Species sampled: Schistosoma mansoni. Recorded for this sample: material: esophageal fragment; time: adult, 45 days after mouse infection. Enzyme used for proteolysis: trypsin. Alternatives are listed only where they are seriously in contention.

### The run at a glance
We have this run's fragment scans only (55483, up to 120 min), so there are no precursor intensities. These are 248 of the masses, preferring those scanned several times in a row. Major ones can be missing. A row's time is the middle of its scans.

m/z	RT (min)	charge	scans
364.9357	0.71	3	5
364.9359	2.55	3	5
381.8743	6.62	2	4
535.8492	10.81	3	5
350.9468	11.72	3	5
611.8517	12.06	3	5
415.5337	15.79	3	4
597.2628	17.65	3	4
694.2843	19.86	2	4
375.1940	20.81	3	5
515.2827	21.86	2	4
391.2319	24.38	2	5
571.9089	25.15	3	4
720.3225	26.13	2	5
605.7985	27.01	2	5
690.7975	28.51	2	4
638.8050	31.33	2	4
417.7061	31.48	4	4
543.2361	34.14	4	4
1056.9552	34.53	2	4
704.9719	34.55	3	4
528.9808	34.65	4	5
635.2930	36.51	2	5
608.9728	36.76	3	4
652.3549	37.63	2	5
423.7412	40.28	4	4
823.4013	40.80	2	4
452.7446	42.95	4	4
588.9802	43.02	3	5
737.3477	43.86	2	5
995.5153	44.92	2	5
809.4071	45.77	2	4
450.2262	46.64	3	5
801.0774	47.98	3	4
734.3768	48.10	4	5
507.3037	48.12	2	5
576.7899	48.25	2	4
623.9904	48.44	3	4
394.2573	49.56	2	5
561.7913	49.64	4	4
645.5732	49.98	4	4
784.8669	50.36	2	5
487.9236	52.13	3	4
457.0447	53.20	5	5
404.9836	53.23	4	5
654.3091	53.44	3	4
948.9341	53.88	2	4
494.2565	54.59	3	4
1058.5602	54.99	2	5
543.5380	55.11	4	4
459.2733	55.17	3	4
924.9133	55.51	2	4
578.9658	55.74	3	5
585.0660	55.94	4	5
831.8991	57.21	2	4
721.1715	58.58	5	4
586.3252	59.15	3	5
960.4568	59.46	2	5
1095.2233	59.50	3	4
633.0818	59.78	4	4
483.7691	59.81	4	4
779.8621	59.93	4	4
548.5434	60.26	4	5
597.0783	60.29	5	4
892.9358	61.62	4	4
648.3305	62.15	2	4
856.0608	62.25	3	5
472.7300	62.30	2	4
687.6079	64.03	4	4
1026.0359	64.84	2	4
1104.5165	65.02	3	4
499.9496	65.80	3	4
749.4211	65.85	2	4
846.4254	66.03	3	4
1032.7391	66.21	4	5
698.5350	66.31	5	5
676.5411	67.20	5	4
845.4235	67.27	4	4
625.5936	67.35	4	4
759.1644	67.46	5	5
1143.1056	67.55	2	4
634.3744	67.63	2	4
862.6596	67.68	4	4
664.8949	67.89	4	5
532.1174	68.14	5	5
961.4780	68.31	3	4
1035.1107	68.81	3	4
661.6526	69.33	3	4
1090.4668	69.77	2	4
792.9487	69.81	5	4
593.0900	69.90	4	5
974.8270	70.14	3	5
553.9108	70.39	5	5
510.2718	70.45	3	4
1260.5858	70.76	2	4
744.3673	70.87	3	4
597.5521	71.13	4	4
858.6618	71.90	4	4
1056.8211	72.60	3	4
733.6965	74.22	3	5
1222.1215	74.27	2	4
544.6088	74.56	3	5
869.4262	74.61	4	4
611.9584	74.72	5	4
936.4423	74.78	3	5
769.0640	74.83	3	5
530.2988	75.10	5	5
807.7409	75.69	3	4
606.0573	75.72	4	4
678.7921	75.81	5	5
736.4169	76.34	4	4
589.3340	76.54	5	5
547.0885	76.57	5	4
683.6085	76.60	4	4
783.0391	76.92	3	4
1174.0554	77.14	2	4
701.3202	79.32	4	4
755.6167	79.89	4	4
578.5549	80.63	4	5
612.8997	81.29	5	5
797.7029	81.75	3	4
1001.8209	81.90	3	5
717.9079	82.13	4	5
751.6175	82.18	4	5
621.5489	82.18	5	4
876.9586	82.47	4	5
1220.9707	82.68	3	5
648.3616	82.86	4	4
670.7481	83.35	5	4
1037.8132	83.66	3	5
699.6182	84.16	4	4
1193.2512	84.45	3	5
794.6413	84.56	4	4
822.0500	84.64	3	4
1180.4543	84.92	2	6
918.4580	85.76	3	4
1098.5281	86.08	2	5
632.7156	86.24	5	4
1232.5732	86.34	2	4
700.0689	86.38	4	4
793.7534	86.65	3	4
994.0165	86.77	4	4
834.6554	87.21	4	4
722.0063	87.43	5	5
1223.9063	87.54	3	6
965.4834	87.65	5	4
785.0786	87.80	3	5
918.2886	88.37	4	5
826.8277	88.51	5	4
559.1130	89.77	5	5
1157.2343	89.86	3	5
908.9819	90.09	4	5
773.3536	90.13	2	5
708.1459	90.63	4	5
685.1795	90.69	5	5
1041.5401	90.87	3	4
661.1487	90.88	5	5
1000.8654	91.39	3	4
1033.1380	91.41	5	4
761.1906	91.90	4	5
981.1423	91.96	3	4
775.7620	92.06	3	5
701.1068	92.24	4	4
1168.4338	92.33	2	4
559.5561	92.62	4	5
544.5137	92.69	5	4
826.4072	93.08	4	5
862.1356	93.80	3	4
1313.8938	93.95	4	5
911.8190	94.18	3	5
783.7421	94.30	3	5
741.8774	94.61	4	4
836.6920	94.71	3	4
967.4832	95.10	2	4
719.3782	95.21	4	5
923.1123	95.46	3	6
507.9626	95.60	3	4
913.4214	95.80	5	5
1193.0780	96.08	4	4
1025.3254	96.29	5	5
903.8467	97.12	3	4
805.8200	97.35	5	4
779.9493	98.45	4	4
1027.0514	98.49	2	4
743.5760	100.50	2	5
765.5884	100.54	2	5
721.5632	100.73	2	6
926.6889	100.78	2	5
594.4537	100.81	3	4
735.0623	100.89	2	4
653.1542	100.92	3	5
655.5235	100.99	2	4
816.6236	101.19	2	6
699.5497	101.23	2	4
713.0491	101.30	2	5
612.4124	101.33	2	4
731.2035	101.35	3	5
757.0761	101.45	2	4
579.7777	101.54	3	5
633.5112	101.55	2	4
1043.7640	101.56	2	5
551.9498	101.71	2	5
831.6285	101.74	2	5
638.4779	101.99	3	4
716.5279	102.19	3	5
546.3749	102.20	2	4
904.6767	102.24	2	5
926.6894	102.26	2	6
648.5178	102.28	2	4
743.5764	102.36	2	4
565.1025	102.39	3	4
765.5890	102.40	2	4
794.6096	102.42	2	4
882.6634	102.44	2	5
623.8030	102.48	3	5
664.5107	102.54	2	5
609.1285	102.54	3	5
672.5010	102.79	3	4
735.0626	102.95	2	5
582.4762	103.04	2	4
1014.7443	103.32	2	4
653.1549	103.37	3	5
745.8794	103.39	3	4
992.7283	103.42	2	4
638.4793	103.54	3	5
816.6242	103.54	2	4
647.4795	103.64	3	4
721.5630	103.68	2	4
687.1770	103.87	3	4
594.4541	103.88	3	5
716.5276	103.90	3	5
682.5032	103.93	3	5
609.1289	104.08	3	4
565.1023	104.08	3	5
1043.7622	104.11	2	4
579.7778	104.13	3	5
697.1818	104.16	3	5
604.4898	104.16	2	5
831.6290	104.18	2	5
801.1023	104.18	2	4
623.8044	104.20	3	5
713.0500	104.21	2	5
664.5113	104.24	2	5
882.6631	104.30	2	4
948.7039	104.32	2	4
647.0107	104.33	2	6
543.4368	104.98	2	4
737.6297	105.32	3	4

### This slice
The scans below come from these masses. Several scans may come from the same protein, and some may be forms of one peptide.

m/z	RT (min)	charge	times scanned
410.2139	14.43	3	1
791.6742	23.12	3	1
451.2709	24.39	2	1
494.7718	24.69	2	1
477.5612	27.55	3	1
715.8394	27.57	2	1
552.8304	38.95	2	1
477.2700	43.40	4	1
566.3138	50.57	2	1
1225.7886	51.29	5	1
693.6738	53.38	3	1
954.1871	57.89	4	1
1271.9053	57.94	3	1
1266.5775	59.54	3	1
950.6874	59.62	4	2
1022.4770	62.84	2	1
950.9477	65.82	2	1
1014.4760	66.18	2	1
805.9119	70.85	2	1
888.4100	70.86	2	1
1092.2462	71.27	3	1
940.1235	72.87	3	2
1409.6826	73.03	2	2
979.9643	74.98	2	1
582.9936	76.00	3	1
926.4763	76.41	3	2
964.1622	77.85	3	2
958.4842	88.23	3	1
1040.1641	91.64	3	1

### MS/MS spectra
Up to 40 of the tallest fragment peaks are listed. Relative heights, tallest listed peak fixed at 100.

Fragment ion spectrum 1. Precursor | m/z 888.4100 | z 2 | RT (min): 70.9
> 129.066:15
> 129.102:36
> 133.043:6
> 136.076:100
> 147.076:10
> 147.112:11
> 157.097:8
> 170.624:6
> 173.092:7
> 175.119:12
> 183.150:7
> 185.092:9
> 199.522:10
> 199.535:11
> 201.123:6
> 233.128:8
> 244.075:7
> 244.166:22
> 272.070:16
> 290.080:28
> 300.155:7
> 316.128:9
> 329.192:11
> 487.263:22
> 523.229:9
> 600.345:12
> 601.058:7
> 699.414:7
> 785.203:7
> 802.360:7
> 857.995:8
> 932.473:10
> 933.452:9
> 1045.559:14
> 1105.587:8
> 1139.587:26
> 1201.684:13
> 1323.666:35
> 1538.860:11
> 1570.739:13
Annotated peaks: 136.076 Y immonium | 129.102 y(1)-H2O | 1323.666 y(11) | 290.080 b(2) | 1139.587 y(9) | 487.263 y(4)-H2O | 244.166 y(2) | 272.070 b(2)-H2O | 147.112 y(1) | 185.092 PS internal | 157.097 PS-CO internal | 133.043 C(cam) immonium
Potential peptides:
  EC(+57.02)YPSPLNYFNFPK, probability 0.90

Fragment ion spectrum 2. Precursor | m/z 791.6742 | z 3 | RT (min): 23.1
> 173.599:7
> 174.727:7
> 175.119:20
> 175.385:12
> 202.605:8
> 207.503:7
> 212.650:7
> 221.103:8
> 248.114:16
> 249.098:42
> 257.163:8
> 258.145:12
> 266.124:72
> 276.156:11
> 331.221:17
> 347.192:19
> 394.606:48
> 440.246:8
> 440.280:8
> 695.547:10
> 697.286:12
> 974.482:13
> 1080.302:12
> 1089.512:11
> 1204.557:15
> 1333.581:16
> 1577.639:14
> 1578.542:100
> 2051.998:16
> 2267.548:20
Annotated peaks: 266.124 b(2) | 249.098 b(2)-NH3 | 347.192 y(3) | 1333.581 y(11) | 248.114 b(2)-H2O | 1204.557 y(10) | 1577.639 y(13) | 974.482 y(8) | 697.286 b(6) | 258.145 y(2)-H2O | 1089.512 y(9) | 276.156 y(2)
Potential peptides:
  HQTNESVDEEDDNDRIEAEK, probability 0.90

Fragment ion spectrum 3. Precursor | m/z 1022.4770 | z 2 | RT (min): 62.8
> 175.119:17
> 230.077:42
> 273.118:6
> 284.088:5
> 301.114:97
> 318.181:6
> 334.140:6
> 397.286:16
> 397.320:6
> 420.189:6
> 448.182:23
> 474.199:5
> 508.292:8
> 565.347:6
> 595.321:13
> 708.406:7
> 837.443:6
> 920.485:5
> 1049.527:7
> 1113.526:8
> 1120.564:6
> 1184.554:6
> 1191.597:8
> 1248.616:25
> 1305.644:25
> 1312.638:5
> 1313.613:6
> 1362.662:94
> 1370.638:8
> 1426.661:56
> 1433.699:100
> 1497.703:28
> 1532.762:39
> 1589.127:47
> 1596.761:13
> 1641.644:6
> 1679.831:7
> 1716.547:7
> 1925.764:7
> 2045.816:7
Annotated peaks: 1433.699 y(15)-CH4SO | 301.114 b(3) | 1362.662 y(14)-CH4SO | 1426.661 y(14) | 230.077 b(2) | 1532.762 y(16)-CH4SO | 1497.703 y(15) | 1305.644 y(13)-CH4SO | 1248.616 y(12)-CH4SO | 448.182 b(4) | 175.119 y(1) | 595.321 y(5) | 1596.761 y(16) | 1191.597 y(11)-CH4SO | 508.292 y(4) | 1113.526 y(9) | 1049.527 y(9)-CH4SO | 1679.831 y(17)-CH4SO | 708.406 y(6) | 1184.554 y(10) | 334.140 DAF internal | 273.118 a(3) | 837.443 y(7) | 420.189 a(4) | 1120.564 y(10)-CH4SO | 318.181 AFV internal | 284.088 b(3)-NH3 | 920.485 y(8)-CH4SO
Potential peptides:
  NDAFVAGGGAAEM(+15.99)ELSGYLR, probability 0.99

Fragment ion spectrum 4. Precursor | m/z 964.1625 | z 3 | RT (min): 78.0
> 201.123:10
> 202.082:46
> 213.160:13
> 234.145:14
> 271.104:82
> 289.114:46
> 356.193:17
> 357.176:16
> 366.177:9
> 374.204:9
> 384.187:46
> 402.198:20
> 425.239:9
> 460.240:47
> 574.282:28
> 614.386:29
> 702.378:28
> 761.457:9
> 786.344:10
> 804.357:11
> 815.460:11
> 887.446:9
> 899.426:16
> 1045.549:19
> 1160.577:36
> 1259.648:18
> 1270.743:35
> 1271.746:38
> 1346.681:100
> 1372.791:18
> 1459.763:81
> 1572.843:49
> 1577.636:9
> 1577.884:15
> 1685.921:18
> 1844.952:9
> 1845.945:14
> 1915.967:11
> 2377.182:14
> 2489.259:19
Annotated peaks: 1346.681 y(12) | 271.104 b(3)-H2O | 1459.763 y(13) | 1572.843 y(14) | 460.240 y(4) | 202.082 b(2) | 289.114 b(3) | 384.187 b(4)-H2O | 1160.577 y(10) | 574.282 y(5) | 702.378 y(6) | 402.198 b(4) | 1045.549 y(9) | 2489.259 y(23) | 1259.648 y(11) | 1685.921 y(15) | 234.145 y(2) | 815.460 y(7) | 201.123 SI internal | 374.204 a(4)
Potential peptides:
  SNSIISATEAAC(+57.02)LLLSVDETIKNPESK, probability 0.99

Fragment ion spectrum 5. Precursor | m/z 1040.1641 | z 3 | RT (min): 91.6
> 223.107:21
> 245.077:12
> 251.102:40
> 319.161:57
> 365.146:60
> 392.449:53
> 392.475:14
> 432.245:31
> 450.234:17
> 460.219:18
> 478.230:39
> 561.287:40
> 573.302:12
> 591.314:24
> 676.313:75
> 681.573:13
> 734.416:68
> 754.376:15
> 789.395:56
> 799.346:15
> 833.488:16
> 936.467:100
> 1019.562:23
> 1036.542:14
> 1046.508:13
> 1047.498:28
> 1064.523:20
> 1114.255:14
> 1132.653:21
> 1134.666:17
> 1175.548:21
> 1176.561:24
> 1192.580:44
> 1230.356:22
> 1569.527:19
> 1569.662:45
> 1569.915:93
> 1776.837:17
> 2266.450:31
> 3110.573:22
Annotated peaks: 936.467 y(8) | 676.313 y(6) | 365.146 b(3) | 319.161 y(3) | 789.395 y(7) | 1192.580 y(10) | 251.102 b(2) | 561.287 y(5) | 478.230 b(4) | 432.245 y(4) | 1047.498 y(9)-NH3 | 1176.561 y(10)-NH3 isotope | 591.314 b(5) | 223.107 a(2) | 1175.548 y(10)-NH3 | 1064.523 y(9) | 460.219 b(4)-H2O | 450.234 a(4) | 754.376 b(6) | 1046.508 y(9)-H2O | 245.077 ED internal | 573.302 b(5)-H2O
Potential peptides:
  SYNLLYVGSVEEDTENIQQFIDEIDGK, probability 0.99

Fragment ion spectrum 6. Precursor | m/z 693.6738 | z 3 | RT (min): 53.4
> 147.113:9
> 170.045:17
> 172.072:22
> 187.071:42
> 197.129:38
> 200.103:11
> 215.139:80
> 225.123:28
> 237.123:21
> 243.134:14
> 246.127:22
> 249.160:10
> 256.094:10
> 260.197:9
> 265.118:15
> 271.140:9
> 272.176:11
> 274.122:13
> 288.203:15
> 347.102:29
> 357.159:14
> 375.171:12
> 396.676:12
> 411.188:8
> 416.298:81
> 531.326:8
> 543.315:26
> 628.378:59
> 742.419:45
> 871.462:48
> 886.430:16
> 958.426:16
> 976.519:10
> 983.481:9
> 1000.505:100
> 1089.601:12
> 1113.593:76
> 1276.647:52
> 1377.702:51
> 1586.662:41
Annotated peaks: 1000.505 y(8) | 416.298 y(3) | 215.139 a(2) | 1113.593 y(9) | 628.378 y(5) | 1276.647 y(10) | 1377.702 y(11) | 871.462 y(7) | 742.419 y(6) | 187.071 GE internal | 347.102 GEC(+57.02) internal | 225.123 b(2)-H2O | 246.127 C(+57.02)L-CO internal | 237.123 TY-CO internal | 265.118 TY internal | 357.159 C(+57.02)LT-H2O internal | 243.134 b(2) | 274.122 C(+57.02)L internal | 375.171 C(+57.02)LT internal | 147.113 y(1) | 983.481 y(8)-NH3 | 411.188 b(4)-H2O | 531.326 y(4)
Potential peptides:
  ELGEC(+57.02)LTYLEENPDIRK, probability 0.99

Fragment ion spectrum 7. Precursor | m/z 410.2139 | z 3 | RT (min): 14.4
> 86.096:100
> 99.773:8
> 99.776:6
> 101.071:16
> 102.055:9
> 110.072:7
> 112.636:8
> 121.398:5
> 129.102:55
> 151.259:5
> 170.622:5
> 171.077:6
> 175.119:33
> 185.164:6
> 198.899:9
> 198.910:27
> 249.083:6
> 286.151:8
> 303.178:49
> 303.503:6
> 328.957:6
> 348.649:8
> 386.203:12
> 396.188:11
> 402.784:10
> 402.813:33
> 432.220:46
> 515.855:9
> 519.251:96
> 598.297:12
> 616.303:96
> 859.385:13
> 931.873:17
Annotated peaks: 86.096 L/I immonium | 616.303 y(5) | 519.251 y(4) | 303.178 y(2) | 432.220 y(3) | 175.119 y(1) | 101.071 Q immonium | 859.385 y(7) | 598.297 y(5)-H2O | 386.203 KQE internal | 102.055 E immonium | 286.151 y(2)-NH3
Potential peptides:
  IKQENPSEQR, probability 0.98

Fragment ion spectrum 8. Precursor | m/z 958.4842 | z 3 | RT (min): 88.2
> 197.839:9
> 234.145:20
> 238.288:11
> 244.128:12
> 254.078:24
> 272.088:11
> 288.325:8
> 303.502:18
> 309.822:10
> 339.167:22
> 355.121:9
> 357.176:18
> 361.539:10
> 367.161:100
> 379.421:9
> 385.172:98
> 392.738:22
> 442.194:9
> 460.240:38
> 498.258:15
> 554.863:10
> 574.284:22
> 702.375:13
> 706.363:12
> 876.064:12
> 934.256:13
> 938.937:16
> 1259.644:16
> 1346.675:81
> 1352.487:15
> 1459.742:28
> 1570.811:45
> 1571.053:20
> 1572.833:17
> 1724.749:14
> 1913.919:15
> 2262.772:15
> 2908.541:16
Annotated peaks: 367.161 b(4)-H2O | 385.172 b(4) | 1346.675 y(12) | 460.240 y(4) | 1459.742 y(13) | 254.078 b(3)-H2O | 574.284 y(5) | 234.145 y(2) | 357.176 a(4) | 1572.833 y(14) | 1259.644 y(11) | 498.258 b(5) | 702.375 y(6) | 272.088 b(3)
Potential peptides:
  SN(-17.03)SIISATEAAC(+57.02)LLLSVDETIKNPESK, probability 0.40
  other, probability 0.60

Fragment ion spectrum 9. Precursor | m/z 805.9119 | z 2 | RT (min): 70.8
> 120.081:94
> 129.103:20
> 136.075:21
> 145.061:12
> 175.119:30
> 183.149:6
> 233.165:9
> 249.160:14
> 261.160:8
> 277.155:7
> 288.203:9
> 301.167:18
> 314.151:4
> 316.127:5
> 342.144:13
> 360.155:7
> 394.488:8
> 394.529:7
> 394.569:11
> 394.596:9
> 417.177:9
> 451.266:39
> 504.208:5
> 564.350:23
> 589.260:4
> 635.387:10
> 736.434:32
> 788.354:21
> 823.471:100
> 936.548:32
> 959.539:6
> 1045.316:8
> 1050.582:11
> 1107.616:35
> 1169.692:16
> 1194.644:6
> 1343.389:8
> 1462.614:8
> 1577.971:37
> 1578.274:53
Annotated peaks: 823.471 y(7) | 120.081 F immonium | 451.266 y(3) | 1107.616 y(10) | 936.548 y(8) | 736.434 y(6) | 175.119 y(1) | 564.350 y(4) | 136.075 Y immonium | 788.354 b(8) | 249.160 LY-CO internal | 342.144 b(3)-H2O | 145.061 GS internal | 635.387 y(5) | 288.203 y(2) | 417.177 b(4) | 277.155 LY internal | 360.155 b(3) | 1194.644 y(11) | 504.208 b(5) | 316.127 GSGN internal
Potential peptides:
  (-17.03)-QTFGSGNLSTALYIR, probability 0.99

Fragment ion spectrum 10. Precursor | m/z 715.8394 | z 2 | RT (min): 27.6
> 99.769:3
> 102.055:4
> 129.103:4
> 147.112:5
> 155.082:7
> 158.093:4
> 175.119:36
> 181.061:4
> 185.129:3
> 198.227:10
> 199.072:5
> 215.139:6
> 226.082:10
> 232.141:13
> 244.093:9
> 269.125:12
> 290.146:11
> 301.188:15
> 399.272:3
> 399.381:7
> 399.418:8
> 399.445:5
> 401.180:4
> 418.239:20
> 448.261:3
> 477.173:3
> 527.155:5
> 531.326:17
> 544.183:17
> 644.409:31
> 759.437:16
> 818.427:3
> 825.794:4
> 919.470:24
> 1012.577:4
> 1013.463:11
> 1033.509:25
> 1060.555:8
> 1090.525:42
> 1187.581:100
Annotated peaks: 1187.581 y(10) | 1090.525 y(9) | 175.119 y(1) | 644.409 y(5) | 1033.509 y(8) | 919.470 y(7) | 418.239 y(3) | 531.326 y(4) | 544.183 PGNC(+57.02)D internal | 759.437 y(6) | 269.125 NPG internal | 290.146 y(2) | 226.082 b(2)-H2O | 244.093 b(2) | 155.082 PG internal | 158.093 y(1)-NH3 | 102.055 a(1)
Potential peptides:
  ENPGNC(+57.02)DLIKDR, probability 0.99

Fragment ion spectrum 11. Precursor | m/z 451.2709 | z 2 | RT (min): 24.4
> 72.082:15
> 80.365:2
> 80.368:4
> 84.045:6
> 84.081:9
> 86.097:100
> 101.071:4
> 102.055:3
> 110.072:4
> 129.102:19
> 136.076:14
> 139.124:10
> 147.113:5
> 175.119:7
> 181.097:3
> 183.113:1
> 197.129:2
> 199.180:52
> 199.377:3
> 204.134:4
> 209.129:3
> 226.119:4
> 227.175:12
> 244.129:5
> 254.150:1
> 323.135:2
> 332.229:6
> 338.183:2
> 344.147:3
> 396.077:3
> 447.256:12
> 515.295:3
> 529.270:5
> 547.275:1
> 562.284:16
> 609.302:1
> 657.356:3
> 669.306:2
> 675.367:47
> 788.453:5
Annotated peaks: 86.097 L/I immonium | 199.180 a(2) | 675.367 y(6) | 129.102 y(1)-H2O | 562.284 y(5) | 447.256 y(4) | 227.175 b(2) | 84.081 K-NH3 immonium | 332.229 y(3) | 244.129 DK internal | 788.453 y(7) | 147.113 y(1) | 204.134 y(2) | 344.147 IDD internal | 657.356 y(6)-H2O | 338.183 y(6) 2+
Potential peptides:
  LIIDDKGK, probability 0.99

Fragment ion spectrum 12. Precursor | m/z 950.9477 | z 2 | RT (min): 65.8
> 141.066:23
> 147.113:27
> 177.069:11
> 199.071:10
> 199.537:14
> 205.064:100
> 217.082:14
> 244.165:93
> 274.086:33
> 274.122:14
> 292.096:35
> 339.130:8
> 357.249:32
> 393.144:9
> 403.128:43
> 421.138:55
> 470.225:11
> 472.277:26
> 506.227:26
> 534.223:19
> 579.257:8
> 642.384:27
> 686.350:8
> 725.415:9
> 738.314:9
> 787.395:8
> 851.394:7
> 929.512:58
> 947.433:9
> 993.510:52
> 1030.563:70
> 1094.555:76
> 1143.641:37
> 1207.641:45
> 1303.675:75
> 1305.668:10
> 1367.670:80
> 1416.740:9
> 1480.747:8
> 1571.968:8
Annotated peaks: 205.064 b(2) | 244.165 y(2) | 1367.670 y(12) | 1094.555 y(10) | 1303.675 y(12)-CH4SO | 1030.563 y(10)-CH4SO | 929.512 y(9)-CH4SO | 421.138 b(4) | 993.510 y(9) | 1207.641 y(11) | 403.128 b(4)-H2O | 1143.641 y(11)-CH4SO | 292.096 b(3) | 274.086 b(3)-H2O | 357.249 y(3) | 642.384 y(6) | 147.113 y(1) | 506.227 a(5) | 472.277 y(4) | 141.066 b(2)-CH4SO | 534.223 b(5) | 217.082 SE internal | 274.122 IC(+57.02) internal | 470.225 b(5)-CH4SO | 177.069 a(2) | 199.071 SE-H2O internal | 725.415 y(7)-CH4SO | 393.144 a(4) | 1480.747 y(13)
Potential peptides:
  M(+15.99)GSEIC(+57.02)LTGFM(+15.99)GLDLPK, probability 0.99

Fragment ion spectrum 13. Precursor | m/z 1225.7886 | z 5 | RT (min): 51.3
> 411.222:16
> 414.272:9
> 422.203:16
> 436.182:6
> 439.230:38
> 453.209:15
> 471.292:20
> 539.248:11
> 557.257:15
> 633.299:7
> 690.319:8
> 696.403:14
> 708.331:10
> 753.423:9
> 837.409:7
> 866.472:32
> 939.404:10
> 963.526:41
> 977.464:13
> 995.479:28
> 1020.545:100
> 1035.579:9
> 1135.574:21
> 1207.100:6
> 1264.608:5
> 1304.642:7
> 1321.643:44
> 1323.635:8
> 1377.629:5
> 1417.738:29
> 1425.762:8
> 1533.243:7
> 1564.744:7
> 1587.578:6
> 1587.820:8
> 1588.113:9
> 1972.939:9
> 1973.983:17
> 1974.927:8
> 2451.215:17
Annotated peaks: -
Potential peptides: unassigned

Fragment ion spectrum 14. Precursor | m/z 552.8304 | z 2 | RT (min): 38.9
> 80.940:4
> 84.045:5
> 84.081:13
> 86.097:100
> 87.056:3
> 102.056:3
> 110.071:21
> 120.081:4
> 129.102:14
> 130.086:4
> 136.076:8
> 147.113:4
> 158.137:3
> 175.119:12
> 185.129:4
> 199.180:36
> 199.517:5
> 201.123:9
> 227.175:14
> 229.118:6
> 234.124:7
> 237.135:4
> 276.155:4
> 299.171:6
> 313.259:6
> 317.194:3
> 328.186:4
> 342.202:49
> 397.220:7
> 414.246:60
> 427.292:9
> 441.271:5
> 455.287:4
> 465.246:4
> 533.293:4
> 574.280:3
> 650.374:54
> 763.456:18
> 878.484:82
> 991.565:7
Annotated peaks: 86.097 L/I immonium | 878.484 y(8) | 414.246 y(4) | 650.374 y(6) | 342.202 b(3) | 199.180 a(2) | 110.071 H immonium | 763.456 y(7) | 227.175 b(2) | 175.119 y(1) | 201.123 LD-CO internal | 427.292 a(4) | 991.565 y(9) | 397.220 y(4)-NH3 | 229.118 LD internal | 441.271 LDIV internal | 237.135 VH internal | 465.246 DIVH internal | 455.287 b(4) | 328.186 DIV internal | 276.155 y(5) 2+ | 317.194 y(3)
Potential peptides:
  LLDIVHPAAR, probability 0.99

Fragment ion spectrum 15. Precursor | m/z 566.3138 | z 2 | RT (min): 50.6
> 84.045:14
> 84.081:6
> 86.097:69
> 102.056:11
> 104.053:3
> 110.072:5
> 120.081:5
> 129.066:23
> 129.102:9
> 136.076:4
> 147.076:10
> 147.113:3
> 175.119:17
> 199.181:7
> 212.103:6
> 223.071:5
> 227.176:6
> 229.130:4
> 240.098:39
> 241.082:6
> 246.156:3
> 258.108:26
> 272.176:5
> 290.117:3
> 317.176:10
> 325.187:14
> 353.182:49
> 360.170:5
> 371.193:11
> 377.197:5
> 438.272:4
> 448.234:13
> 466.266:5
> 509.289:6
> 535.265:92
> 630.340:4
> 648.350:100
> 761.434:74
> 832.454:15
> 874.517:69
Annotated peaks: 648.350 y(6) | 535.265 y(5) | 761.434 y(7) | 874.517 y(8) | 86.097 L/I immonium | 353.182 b(3)-H2O | 240.098 b(2)-H2O | 258.108 b(2) | 175.119 y(1) | 84.045 E-H2O immonium | 448.234 y(4) | 102.056 a(1) | 371.193 b(3) | 199.181 LL-CO internal | 241.082 b(2)-NH3 | 227.176 LL internal | 360.170 y(3)-NH3 | 466.266 b(4)-H2O | 377.197 y(3) | 229.130 y(2)-NH3 | 630.340 y(6)-H2O | 246.156 y(2) | 104.053 M immonium | 290.117 SAM internal
Potential peptides:
  EQLLISAMAR, probability 0.99

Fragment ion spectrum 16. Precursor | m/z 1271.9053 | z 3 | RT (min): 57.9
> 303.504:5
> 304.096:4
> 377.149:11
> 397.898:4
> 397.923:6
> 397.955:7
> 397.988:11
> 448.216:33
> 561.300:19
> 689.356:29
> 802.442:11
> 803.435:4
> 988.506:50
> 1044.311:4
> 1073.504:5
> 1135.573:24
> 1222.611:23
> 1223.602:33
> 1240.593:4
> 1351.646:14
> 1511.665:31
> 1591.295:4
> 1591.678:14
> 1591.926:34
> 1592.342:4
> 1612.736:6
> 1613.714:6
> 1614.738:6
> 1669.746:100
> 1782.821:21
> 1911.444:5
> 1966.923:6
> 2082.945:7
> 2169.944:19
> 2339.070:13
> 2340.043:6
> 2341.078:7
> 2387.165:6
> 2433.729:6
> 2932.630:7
Annotated peaks: 1669.746 y(15) | 988.506 y(9) | 448.216 y(4) | 1511.665 y(13) | 689.356 y(6) | 1135.573 y(10) | 1222.611 y(11) | 1782.821 y(16) | 561.300 y(5) | 2169.944 y(20) | 1351.646 y(12) | 377.149 b(3) | 802.442 y(7) | 2082.945 y(19) | 1612.736 y(14)
Potential peptides:
  TQM(+15.99)AC(+57.02)GGSVQTTVHGLSDNALGTC(+57.02)ESFGEIQIGSER, probability 0.90

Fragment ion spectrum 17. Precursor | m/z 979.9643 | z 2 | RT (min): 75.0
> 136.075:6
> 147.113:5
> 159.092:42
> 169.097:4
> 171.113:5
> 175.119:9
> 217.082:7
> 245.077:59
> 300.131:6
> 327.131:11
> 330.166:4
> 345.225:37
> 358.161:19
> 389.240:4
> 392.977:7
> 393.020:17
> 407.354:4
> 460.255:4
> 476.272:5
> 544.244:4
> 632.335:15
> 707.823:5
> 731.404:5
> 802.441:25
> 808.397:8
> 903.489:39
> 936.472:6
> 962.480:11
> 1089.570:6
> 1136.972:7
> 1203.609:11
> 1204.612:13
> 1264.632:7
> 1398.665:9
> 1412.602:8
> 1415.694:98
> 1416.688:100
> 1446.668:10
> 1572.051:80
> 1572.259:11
Annotated peaks: 1416.688 y(13) isotope | 1415.694 y(13) | 245.077 b(2) | 159.092 W immonium | 903.489 y(9) | 345.225 y(3) | 802.441 y(8) | 358.161 b(3) | 632.335 y(6) | 1204.612 y(11) isotope | 327.131 PDN internal | 1203.609 y(11) | 1398.665 y(13)-NH3 | 175.119 y(1) | 217.082 a(2) | 1089.570 y(10) | 171.113 AV internal | 731.404 y(7) | 460.255 y(4) | 544.244 b(4) | 330.166 a(3)
Potential peptides:
  DELWPDNWTAVTADGLR, probability 0.99

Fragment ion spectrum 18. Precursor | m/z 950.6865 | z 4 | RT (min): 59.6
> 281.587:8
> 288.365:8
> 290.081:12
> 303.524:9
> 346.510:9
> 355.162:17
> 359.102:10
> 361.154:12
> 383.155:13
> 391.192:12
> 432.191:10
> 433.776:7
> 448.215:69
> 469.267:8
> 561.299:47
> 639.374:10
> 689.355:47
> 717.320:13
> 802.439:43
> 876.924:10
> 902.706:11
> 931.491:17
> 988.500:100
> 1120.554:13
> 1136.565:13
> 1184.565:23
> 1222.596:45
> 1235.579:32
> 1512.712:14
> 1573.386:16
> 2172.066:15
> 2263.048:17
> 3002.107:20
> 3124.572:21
Annotated peaks: 988.500 y(9) | 448.215 y(4) | 689.355 y(6) | 561.299 y(5) | 1222.596 y(11) | 802.439 y(7) | 931.491 y(8) | 290.081 C(+57.02)E internal | 391.192 y(3) | 361.154 b(3) | 432.191 b(4)
Potential peptides:
  TQMAC(+57.02)GGSVQTTVHGLSDNALGTC(+57.02)ESFGEIQIGSER selected as M+2, probability 0.85
  other, probability 0.15

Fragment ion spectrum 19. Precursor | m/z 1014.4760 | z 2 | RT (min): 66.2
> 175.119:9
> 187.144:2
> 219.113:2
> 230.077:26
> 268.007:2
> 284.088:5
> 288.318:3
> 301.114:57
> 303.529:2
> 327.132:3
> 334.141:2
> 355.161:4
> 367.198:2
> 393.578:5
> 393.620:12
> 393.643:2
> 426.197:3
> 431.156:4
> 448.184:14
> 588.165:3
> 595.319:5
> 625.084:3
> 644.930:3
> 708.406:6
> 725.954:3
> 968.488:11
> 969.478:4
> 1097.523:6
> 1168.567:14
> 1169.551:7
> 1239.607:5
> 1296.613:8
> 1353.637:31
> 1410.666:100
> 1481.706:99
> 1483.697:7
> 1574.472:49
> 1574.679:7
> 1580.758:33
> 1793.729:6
Against scan 3, this peptide measures about 16.00 Da lighter. The peaks in common include scan 3's b(2), b(3), b(4), y(1), y(5) and y(6). Moved by the same mass: that scan's y(9) to 1097.523, y(10) to 1168.567, y(14) to 1410.666, y(15) to 1481.706, y(16) to 1580.758.
Annotated peaks: 1410.666 y(14) | 1481.706 y(15) | 301.114 b(3) | 1580.758 y(16) | 1353.637 y(13) | 230.077 b(2) | 448.184 b(4) | 1168.567 y(10) | 968.488 y(8) | 175.119 y(1) | 1296.613 y(12) | 708.406 y(6) | 1097.523 y(9) | 595.319 y(5) | 1239.607 y(11) | 284.088 b(3)-NH3 | 431.156 b(4)-NH3 | 219.113 AF internal | 334.141 DAF internal
Potential peptides:
  NDAFVAGGGAAEMELSGYLR, probability 0.99

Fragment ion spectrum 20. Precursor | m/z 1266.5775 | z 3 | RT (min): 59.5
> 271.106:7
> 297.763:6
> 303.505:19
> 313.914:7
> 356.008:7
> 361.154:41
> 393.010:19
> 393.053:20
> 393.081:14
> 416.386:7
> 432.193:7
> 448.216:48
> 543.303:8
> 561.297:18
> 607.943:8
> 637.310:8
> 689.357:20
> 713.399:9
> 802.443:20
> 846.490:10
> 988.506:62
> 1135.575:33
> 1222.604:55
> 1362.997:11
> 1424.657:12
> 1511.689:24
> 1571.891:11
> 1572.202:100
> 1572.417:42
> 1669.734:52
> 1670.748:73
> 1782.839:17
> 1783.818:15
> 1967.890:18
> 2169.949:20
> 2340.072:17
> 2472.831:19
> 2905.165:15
Relative to scan 16, this peptide measures about 15.98 Da lighter. The peaks in common include that scan's y(7), y(9), y(10), y(11), y(13), y(15), y(16) and y(20).
Annotated peaks: 1670.748 y(15) isotope | 988.506 y(9) | 1222.604 y(11) | 1669.734 y(15) | 448.216 y(4) | 361.154 b(3) | 1135.575 y(10) | 1511.689 y(13) | 802.443 y(7) | 689.357 y(6) | 2169.949 y(20) | 1967.890 y(18) | 561.297 y(5) | 1782.839 y(16) | 2340.072 y(22) | 432.193 b(4)
Potential peptides:
  TQMAC(+57.02)GGSVQTTVHGLSDNALGTC(+57.02)ESFGEIQIGSER, probability 0.90

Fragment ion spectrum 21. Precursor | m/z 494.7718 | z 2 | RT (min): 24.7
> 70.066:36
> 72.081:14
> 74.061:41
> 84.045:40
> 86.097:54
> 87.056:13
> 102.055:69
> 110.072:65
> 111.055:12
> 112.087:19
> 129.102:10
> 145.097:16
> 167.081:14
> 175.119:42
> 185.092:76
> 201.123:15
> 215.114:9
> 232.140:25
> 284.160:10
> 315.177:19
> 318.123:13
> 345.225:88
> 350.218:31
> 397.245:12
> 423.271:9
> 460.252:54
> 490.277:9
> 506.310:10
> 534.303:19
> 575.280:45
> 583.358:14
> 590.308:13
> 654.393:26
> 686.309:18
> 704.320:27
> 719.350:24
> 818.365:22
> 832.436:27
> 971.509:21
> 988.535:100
Annotated peaks: 988.535 precursor | 102.055 E immonium | 86.097 L/I immonium | 175.119 y(1) | 84.045 E-H2O immonium | 832.436 y(7) | 654.393 b(6) | 719.350 y(6) | 112.087 R-NH3 immonium | 583.358 b(5) | 590.308 y(5) | 318.123 y(2)-NH3
Potential peptides:
  RLEAIAC(+57.02)R, probability 0.99

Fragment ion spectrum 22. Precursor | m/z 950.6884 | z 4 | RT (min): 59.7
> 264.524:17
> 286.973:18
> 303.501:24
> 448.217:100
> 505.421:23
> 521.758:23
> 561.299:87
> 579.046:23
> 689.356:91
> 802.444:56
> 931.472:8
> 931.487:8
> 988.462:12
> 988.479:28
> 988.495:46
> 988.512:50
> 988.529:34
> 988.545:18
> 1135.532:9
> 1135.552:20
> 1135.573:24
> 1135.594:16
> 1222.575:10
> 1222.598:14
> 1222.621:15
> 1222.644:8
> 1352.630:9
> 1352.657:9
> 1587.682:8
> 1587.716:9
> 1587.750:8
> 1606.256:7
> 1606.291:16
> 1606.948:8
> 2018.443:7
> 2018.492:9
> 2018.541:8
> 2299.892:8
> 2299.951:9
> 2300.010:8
Annotated peaks: 448.217 y(4) | 689.356 y(6) | 561.299 y(5) | 802.444 y(7) | 988.512 y(9) | 1135.573 y(10) | 1222.598 y(11) | 931.487 y(8)
Potential peptides:
  TQMAC(+57.02)GGSVQTTVHGLSDNALGTC(+57.02)ESFGEIQIGSER selected as M+2, probability 0.55
  other, probability 0.45

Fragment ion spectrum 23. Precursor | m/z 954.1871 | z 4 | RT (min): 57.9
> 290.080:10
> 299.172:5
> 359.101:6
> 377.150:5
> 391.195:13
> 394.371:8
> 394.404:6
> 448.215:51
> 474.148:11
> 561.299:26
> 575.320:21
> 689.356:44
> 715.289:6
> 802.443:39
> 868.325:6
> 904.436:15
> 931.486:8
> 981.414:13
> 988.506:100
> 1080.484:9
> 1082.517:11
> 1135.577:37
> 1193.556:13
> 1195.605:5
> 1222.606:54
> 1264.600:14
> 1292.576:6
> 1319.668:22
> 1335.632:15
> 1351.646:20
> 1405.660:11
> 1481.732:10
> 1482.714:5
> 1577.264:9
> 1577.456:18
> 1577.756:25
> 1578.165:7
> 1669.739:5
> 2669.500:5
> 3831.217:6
Same neutral mass as scan 16, at another charge and at about the same time. The peaks in common include scan 16's y(5), y(6), y(7), y(9), y(10), y(11), y(12) and y(15).
Annotated peaks: 988.506 y(9) | 1222.606 y(11) | 448.215 y(4) | 689.356 y(6) | 802.443 y(7) | 1135.577 y(10) | 561.299 y(5) | 1351.646 y(12) | 391.195 y(3) | 290.080 C(+57.02)E internal | 931.486 y(8) | 1669.739 y(15) | 377.150 b(3) | 299.172 NAL internal
Potential peptides:
  TQM(+15.99)AC(+57.02)GGSVQTTVHGLSDNALGTC(+57.02)ESFGEIQIGSER, probability 0.90

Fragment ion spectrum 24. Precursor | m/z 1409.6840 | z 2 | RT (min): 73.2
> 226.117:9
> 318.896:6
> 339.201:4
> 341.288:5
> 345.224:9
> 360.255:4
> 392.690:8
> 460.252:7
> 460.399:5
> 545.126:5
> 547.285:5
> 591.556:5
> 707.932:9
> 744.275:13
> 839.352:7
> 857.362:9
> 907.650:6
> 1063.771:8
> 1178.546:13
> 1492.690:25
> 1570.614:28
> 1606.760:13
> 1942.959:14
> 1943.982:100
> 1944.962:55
Annotated peaks: 1943.982 y(18) | 1492.690 y(14) | 1178.546 y(11) | 744.275 b(8)-H2O | 857.362 b(9)-H2O | 345.224 y(3) | 226.117 PQ internal | 460.252 y(4) | 547.285 y(5) | 339.201 IPQ internal
Potential peptides:
  EGTDSSQGIPQIISNITAC(+57.02)EAVSDAVR, probability 0.60
  other, probability 0.40

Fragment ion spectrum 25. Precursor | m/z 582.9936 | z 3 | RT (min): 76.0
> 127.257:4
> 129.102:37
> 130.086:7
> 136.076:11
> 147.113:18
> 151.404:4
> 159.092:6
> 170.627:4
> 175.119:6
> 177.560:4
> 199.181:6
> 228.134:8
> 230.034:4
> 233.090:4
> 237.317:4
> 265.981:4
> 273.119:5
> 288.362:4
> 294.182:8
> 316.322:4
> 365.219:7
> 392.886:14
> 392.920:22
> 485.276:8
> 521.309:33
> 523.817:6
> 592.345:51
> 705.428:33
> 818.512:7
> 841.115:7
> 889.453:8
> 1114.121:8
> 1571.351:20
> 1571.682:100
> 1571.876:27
Annotated peaks: 592.345 y(6) | 129.102 y(1)-H2O | 521.309 y(5) | 705.428 y(7) | 147.113 y(1) | 294.182 y(2) | 485.276 b(6) | 228.134 AGV internal | 818.512 y(8) | 365.219 y(3) | 130.086 y(1)-NH3 | 273.119 SGGA internal
Potential peptides:
  VSGGALEDSLLIAGVAFK, probability 0.90

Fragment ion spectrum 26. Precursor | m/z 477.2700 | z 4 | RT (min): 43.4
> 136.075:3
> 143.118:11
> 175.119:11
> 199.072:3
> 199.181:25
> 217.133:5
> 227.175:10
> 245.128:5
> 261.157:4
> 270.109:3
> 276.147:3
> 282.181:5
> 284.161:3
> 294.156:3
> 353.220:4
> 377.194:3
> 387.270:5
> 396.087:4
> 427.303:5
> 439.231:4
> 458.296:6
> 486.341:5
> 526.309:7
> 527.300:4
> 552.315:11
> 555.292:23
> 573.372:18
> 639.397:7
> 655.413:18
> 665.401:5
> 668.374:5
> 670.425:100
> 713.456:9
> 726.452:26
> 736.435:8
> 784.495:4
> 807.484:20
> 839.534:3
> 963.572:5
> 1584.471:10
Annotated peaks: 670.425 y(6) | 555.292 b(5)-NH3 | 807.484 y(7) | 573.372 y(5) | 175.119 y(1) | 668.374 b(6)-NH3 | 387.270 y(3) | 217.133 PF-CO internal | 486.341 y(4) | 245.128 PF internal | 963.572 y(9) | 284.161 PSV internal | 294.156 GVH internal
Potential peptides:
  QAKPFLEEGVHPSVIVR, probability 0.90

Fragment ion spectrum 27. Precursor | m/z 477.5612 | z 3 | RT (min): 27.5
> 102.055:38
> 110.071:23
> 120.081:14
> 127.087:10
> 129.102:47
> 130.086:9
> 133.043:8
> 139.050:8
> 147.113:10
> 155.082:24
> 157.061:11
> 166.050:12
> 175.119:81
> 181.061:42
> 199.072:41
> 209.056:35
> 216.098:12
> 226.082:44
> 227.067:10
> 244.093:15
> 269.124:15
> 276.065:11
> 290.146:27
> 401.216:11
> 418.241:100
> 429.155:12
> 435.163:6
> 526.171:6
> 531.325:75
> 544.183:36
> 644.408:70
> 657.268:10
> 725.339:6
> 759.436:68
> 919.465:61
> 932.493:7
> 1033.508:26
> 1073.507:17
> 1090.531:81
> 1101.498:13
Same neutral mass as scan 10, in a different charge state and at about the same time. Recurring here: that scan's y(2), y(3), y(4), y(5), y(6), y(7), y(8) and y(9).
Annotated peaks: 418.241 y(3) | 1090.531 y(9) | 175.119 y(1) | 531.325 y(4) | 644.408 y(5) | 759.436 y(6) | 919.465 y(7) | 226.082 b(2)-H2O | 102.055 a(1) | 544.183 PGNC(+57.02)D internal | 290.146 y(2) | 1033.508 y(8) | 155.082 PG internal | 1073.507 y(9)-NH3 | 269.124 NPG internal | 244.093 b(2) | 216.098 a(2) | 429.155 PGNC(+57.02) internal | 401.216 y(3)-NH3 | 276.065 C(+57.02)D internal | 127.087 PG-CO internal | 657.268 PGNC(+57.02)DL internal | 227.067 b(2)-NH3 | 133.043 C(cam) immonium
Potential peptides:
  ENPGNC(+57.02)DLIKDR, probability 0.99

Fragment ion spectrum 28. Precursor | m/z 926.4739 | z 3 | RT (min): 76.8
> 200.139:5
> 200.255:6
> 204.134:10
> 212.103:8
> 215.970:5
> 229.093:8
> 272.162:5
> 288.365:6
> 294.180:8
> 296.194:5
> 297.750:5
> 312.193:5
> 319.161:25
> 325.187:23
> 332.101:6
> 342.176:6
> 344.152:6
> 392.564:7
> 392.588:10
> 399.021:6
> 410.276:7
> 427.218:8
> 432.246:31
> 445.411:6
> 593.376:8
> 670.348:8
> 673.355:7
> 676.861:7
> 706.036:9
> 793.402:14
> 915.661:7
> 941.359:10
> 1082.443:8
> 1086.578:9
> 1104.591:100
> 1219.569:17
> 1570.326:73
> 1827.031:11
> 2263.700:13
Annotated peaks: 1104.591 y(10) | 432.246 y(4) | 319.161 y(3) | 325.187 b(4) | 1219.569 b(12) | 793.402 y(7) | 204.134 y(2) | 1086.578 y(10)-H2O | 229.093 NN internal | 294.180 LPT-H2O internal | 212.103 PGG internal | 427.218 PTID internal | 673.355 PTIDFV internal | 342.176 NIN internal | 332.101 C(+57.02)GN internal | 312.193 LPT internal
Potential peptides:
  LPGGIYTVSC(+57.02)GNINNLPTIDFVIN(+0.98)GK, probability 0.90

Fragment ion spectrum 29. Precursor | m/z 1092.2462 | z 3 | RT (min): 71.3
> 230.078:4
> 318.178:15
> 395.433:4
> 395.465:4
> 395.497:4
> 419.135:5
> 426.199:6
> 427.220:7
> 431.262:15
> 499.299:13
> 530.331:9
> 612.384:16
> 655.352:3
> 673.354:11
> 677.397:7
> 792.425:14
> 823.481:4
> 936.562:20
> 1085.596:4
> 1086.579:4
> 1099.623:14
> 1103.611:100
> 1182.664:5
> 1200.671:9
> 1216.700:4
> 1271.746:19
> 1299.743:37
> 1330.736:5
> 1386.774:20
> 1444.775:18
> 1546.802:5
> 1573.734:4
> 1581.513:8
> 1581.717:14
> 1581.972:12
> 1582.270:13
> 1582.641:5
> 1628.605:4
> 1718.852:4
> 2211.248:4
Annotated peaks: 1103.611 y(10) | 1299.743 b(13) | 936.562 b(10) | 1386.774 b(14) | 1271.746 a(13) | 1444.775 y(13) | 612.384 b(6) | 431.262 y(4) | 318.178 y(3) | 792.425 y(7) | 1099.623 b(11) | 499.299 b(5) | 673.354 PTIDFV internal | 530.331 y(5) | 1200.671 b(12) | 427.220 PTID internal | 677.397 y(6) | 1182.664 b(12)-H2O | 1330.736 y(12) | 1546.802 b(15) | 419.135 SC(+57.02)GN internal | 1085.596 y(10)-H2O | 1216.700 y(11) | 823.481 b(9)
Potential peptides:
  LGATRLPGGIYTVSC(+57.02)GNINNLPTIDFVINGK, probability 0.99

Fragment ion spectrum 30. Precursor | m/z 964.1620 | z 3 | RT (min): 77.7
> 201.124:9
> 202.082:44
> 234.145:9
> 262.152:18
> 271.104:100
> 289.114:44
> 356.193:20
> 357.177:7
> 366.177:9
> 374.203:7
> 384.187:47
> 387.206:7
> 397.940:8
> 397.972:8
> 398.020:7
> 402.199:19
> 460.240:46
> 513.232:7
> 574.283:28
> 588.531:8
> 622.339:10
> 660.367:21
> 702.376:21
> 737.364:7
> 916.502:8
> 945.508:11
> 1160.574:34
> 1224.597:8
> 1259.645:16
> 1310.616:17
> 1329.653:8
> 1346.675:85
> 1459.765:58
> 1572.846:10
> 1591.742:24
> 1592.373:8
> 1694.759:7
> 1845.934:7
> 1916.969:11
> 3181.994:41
The same precursor as scan 4 and at about the same time. Recurring here: scan 4's y(4), y(5), y(6), y(10), y(11), y(12), y(13) and y(14).
Annotated peaks: 271.104 b(3)-H2O | 1346.675 y(12) | 1459.765 y(13) | 384.187 b(4)-H2O | 460.240 y(4) | 202.082 b(2) | 289.114 b(3) | 1160.574 y(10) | 574.283 y(5) | 702.376 y(6) | 402.199 b(4) | 1259.645 y(11) | 1572.846 y(14) | 234.145 y(2) | 201.124 SI internal | 1329.653 y(12)-NH3 | 916.502 y(8) | 1845.934 b(18) | 374.203 a(4) | 387.206 C(+57.02)LL internal
Potential peptides:
  SNSIISATEAAC(+57.02)LLLSVDETIKNPESK, probability 0.99

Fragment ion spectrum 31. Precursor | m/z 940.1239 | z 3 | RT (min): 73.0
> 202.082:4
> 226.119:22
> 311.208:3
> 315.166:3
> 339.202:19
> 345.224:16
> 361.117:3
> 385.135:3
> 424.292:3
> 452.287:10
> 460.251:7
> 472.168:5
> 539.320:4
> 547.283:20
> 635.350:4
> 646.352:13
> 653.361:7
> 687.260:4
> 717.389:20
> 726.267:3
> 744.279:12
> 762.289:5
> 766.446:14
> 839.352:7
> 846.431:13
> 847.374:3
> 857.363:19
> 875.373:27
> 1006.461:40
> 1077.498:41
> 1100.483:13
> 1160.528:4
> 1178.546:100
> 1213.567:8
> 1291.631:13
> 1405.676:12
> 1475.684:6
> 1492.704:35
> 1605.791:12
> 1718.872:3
Annotated peaks: 1178.546 y(11) | 1077.498 y(10) | 1006.461 y(9) | 1492.704 y(14) | 875.373 b(9) | 226.119 PQ internal | 547.283 y(5) | 717.389 y(7) | 339.202 IPQ internal | 857.363 b(9)-H2O | 345.224 y(3) | 846.431 y(8) | 646.352 y(6) | 1100.483 b(11) | 1291.631 y(12) | 744.279 b(8)-H2O | 1605.791 y(15) | 1405.676 y(13) | 452.287 IPQI internal | 1213.567 b(12) | 653.361 PQIISN internal | 460.251 y(4) | 1475.684 y(14)-NH3 | 472.168 b(5)-H2O | 762.289 b(8) | 202.082 SN internal | 1160.528 y(11)-H2O | 687.260 b(7)-H2O | 539.320 PQIIS internal | 1718.872 y(16) | 361.117 AC(+57.02)E internal | 847.374 a(9) | 385.135 b(4)-H2O | 315.166 y(6)-NH3 2+
Potential peptides:
  EGTDSSQGIPQIISNITAC(+57.02)EAVSDAVR, probability 0.99

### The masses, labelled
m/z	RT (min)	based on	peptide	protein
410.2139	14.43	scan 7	IKQENPSEQR	T-complex protein 1 subunit eta (A0A3Q0KPW4)
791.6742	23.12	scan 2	HQTNESVDEEDDNDRIEAEK	Uncharacterized protein (G4VKD6)
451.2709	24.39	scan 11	LIIDDKGK	T-complex protein 1 subunit eta (A0A3Q0KPW4)
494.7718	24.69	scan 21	RLEAIAC(+57.02)R	T-complex protein 1 subunit eta (A0A3Q0KPW4)
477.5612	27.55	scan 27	ENPGNC(+57.02)DLIKDR	Glycos_transf_1 domain-containing protein (A0A5K4F0U1)
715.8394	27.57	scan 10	ENPGNC(+57.02)DLIKDR	Glycos_transf_1 domain-containing protein (A0A5K4F0U1)
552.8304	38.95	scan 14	LLDIVHPAAR	T-complex protein 1 subunit eta (A0A3Q0KPW4)
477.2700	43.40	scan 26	QAKPFLEEGVHPSVIVR	T-complex protein 1 subunit eta (A0A3Q0KPW4)
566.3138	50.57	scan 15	EQLLISAMAR	T-complex protein 1 subunit eta (A0A3Q0KPW4)
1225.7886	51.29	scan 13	not assigned	-
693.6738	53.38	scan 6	ELGEC(+57.02)LTYLEENPDIRK	Glycos_transf_1 domain-containing protein (A0A5K4F0U1)
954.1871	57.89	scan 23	TQM(+15.99)AC(+57.02)GGSVQTTVHGLSDNALGTC(+57.02)ESFGEIQIGSER	T-complex protein 1 subunit eta (A0A3Q0KPW4)
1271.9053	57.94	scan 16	TQM(+15.99)AC(+57.02)GGSVQTTVHGLSDNALGTC(+57.02)ESFGEIQIGSER	T-complex protein 1 subunit eta (A0A3Q0KPW4)
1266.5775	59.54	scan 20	TQMAC(+57.02)GGSVQTTVHGLSDNALGTC(+57.02)ESFGEIQIGSER	T-complex protein 1 subunit eta (A0A3Q0KPW4)
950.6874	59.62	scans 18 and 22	TQMAC(+57.02)GGSVQTTVHGLSDNALGTC(+57.02)ESFGEIQIGSER selected as M+2	T-complex protein 1 subunit eta (A0A3Q0KPW4)
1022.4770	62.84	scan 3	NDAFVAGGGAAEM(+15.99)ELSGYLR	T-complex protein 1 subunit eta (A0A3Q0KPW4)
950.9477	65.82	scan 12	M(+15.99)GSEIC(+57.02)LTGFM(+15.99)GLDLPK	Cathepsin D (A01 family) (G4VEV6)
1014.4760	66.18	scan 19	NDAFVAGGGAAEMELSGYLR	T-complex protein 1 subunit eta (A0A3Q0KPW4)
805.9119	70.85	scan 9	(-17.03)-QTFGSGNLSTALYIR	Glycos_transf_1 domain-containing protein (A0A5K4F0U1)
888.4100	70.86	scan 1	EC(+57.02)YPSPLNYFNFPK	Methionine aminopeptidase (A0A3Q0KNJ9)
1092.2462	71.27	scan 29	LGATRLPGGIYTVSC(+57.02)GNINNLPTIDFVINGK	Cathepsin D (A01 family) (G4VEV6)
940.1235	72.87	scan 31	EGTDSSQGIPQIISNITAC(+57.02)EAVSDAVR	T-complex protein 1 subunit eta (A0A3Q0KPW4)
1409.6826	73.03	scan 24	EGTDSSQGIPQIISNITAC(+57.02)EAVSDAVR (uncertain)	T-complex protein 1 subunit eta (A0A3Q0KPW4), if the peptide is right
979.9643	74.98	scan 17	DELWPDNWTAVTADGLR	Methionine aminopeptidase (A0A3Q0KNJ9)
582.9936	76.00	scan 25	VSGGALEDSLLIAGVAFK	T-complex protein 1 subunit eta (A0A3Q0KPW4)
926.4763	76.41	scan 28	LPGGIYTVSC(+57.02)GNINNLPTIDFVIN(+0.98)GK	Cathepsin D (A01 family) (G4VEV6)
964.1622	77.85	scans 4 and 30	SNSIISATEAAC(+57.02)LLLSVDETIKNPESK	T-complex protein 1 subunit eta (A0A3Q0KPW4)
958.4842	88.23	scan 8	SN(-17.03)SIISATEAAC(+57.02)LLLSVDETIKNPESK (only a guess)	T-complex protein 1 subunit eta (A0A3Q0KPW4), if the peptide is right
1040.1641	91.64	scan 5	SYNLLYVGSVEEDTENIQQFIDEIDGK	Glycos_transf_1 domain-containing protein (A0A5K4F0U1)

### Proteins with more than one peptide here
- Scans 1 and 17: 2 peptides of Methionine aminopeptidase (A0A3Q0KNJ9). These scans cover residues 158-171 and 317-333 of its 413 residues.
- Scans 3, 4, 7, 11, 14, 15, 16, 18, 19, 20, 21, 23, 25, 26, 30 and 31: 11 peptides of T-complex protein 1 subunit eta (A0A3Q0KPW4). These scans cover residues 12-38, 49-56, 69-78, 108-124, 136-153, 201-218, 323-358, 403-422, 432-441 and 501-527 of its 542 residues. Scans 8, 22 and 24 may belong here too.
- Scans 5, 6, 9, 10 and 27: 4 peptides of Glycos_transf_1 domain-containing protein (A0A5K4F0U1). These scans cover residues 9-23, 217-243, 293-304 and 315-331 of its 366 residues.
- Scans 12, 28 and 29: 3 peptides of Cathepsin D (A01 family) (G4VEV6). These scans cover residues 290-320 and 336-352 of its 428 residues.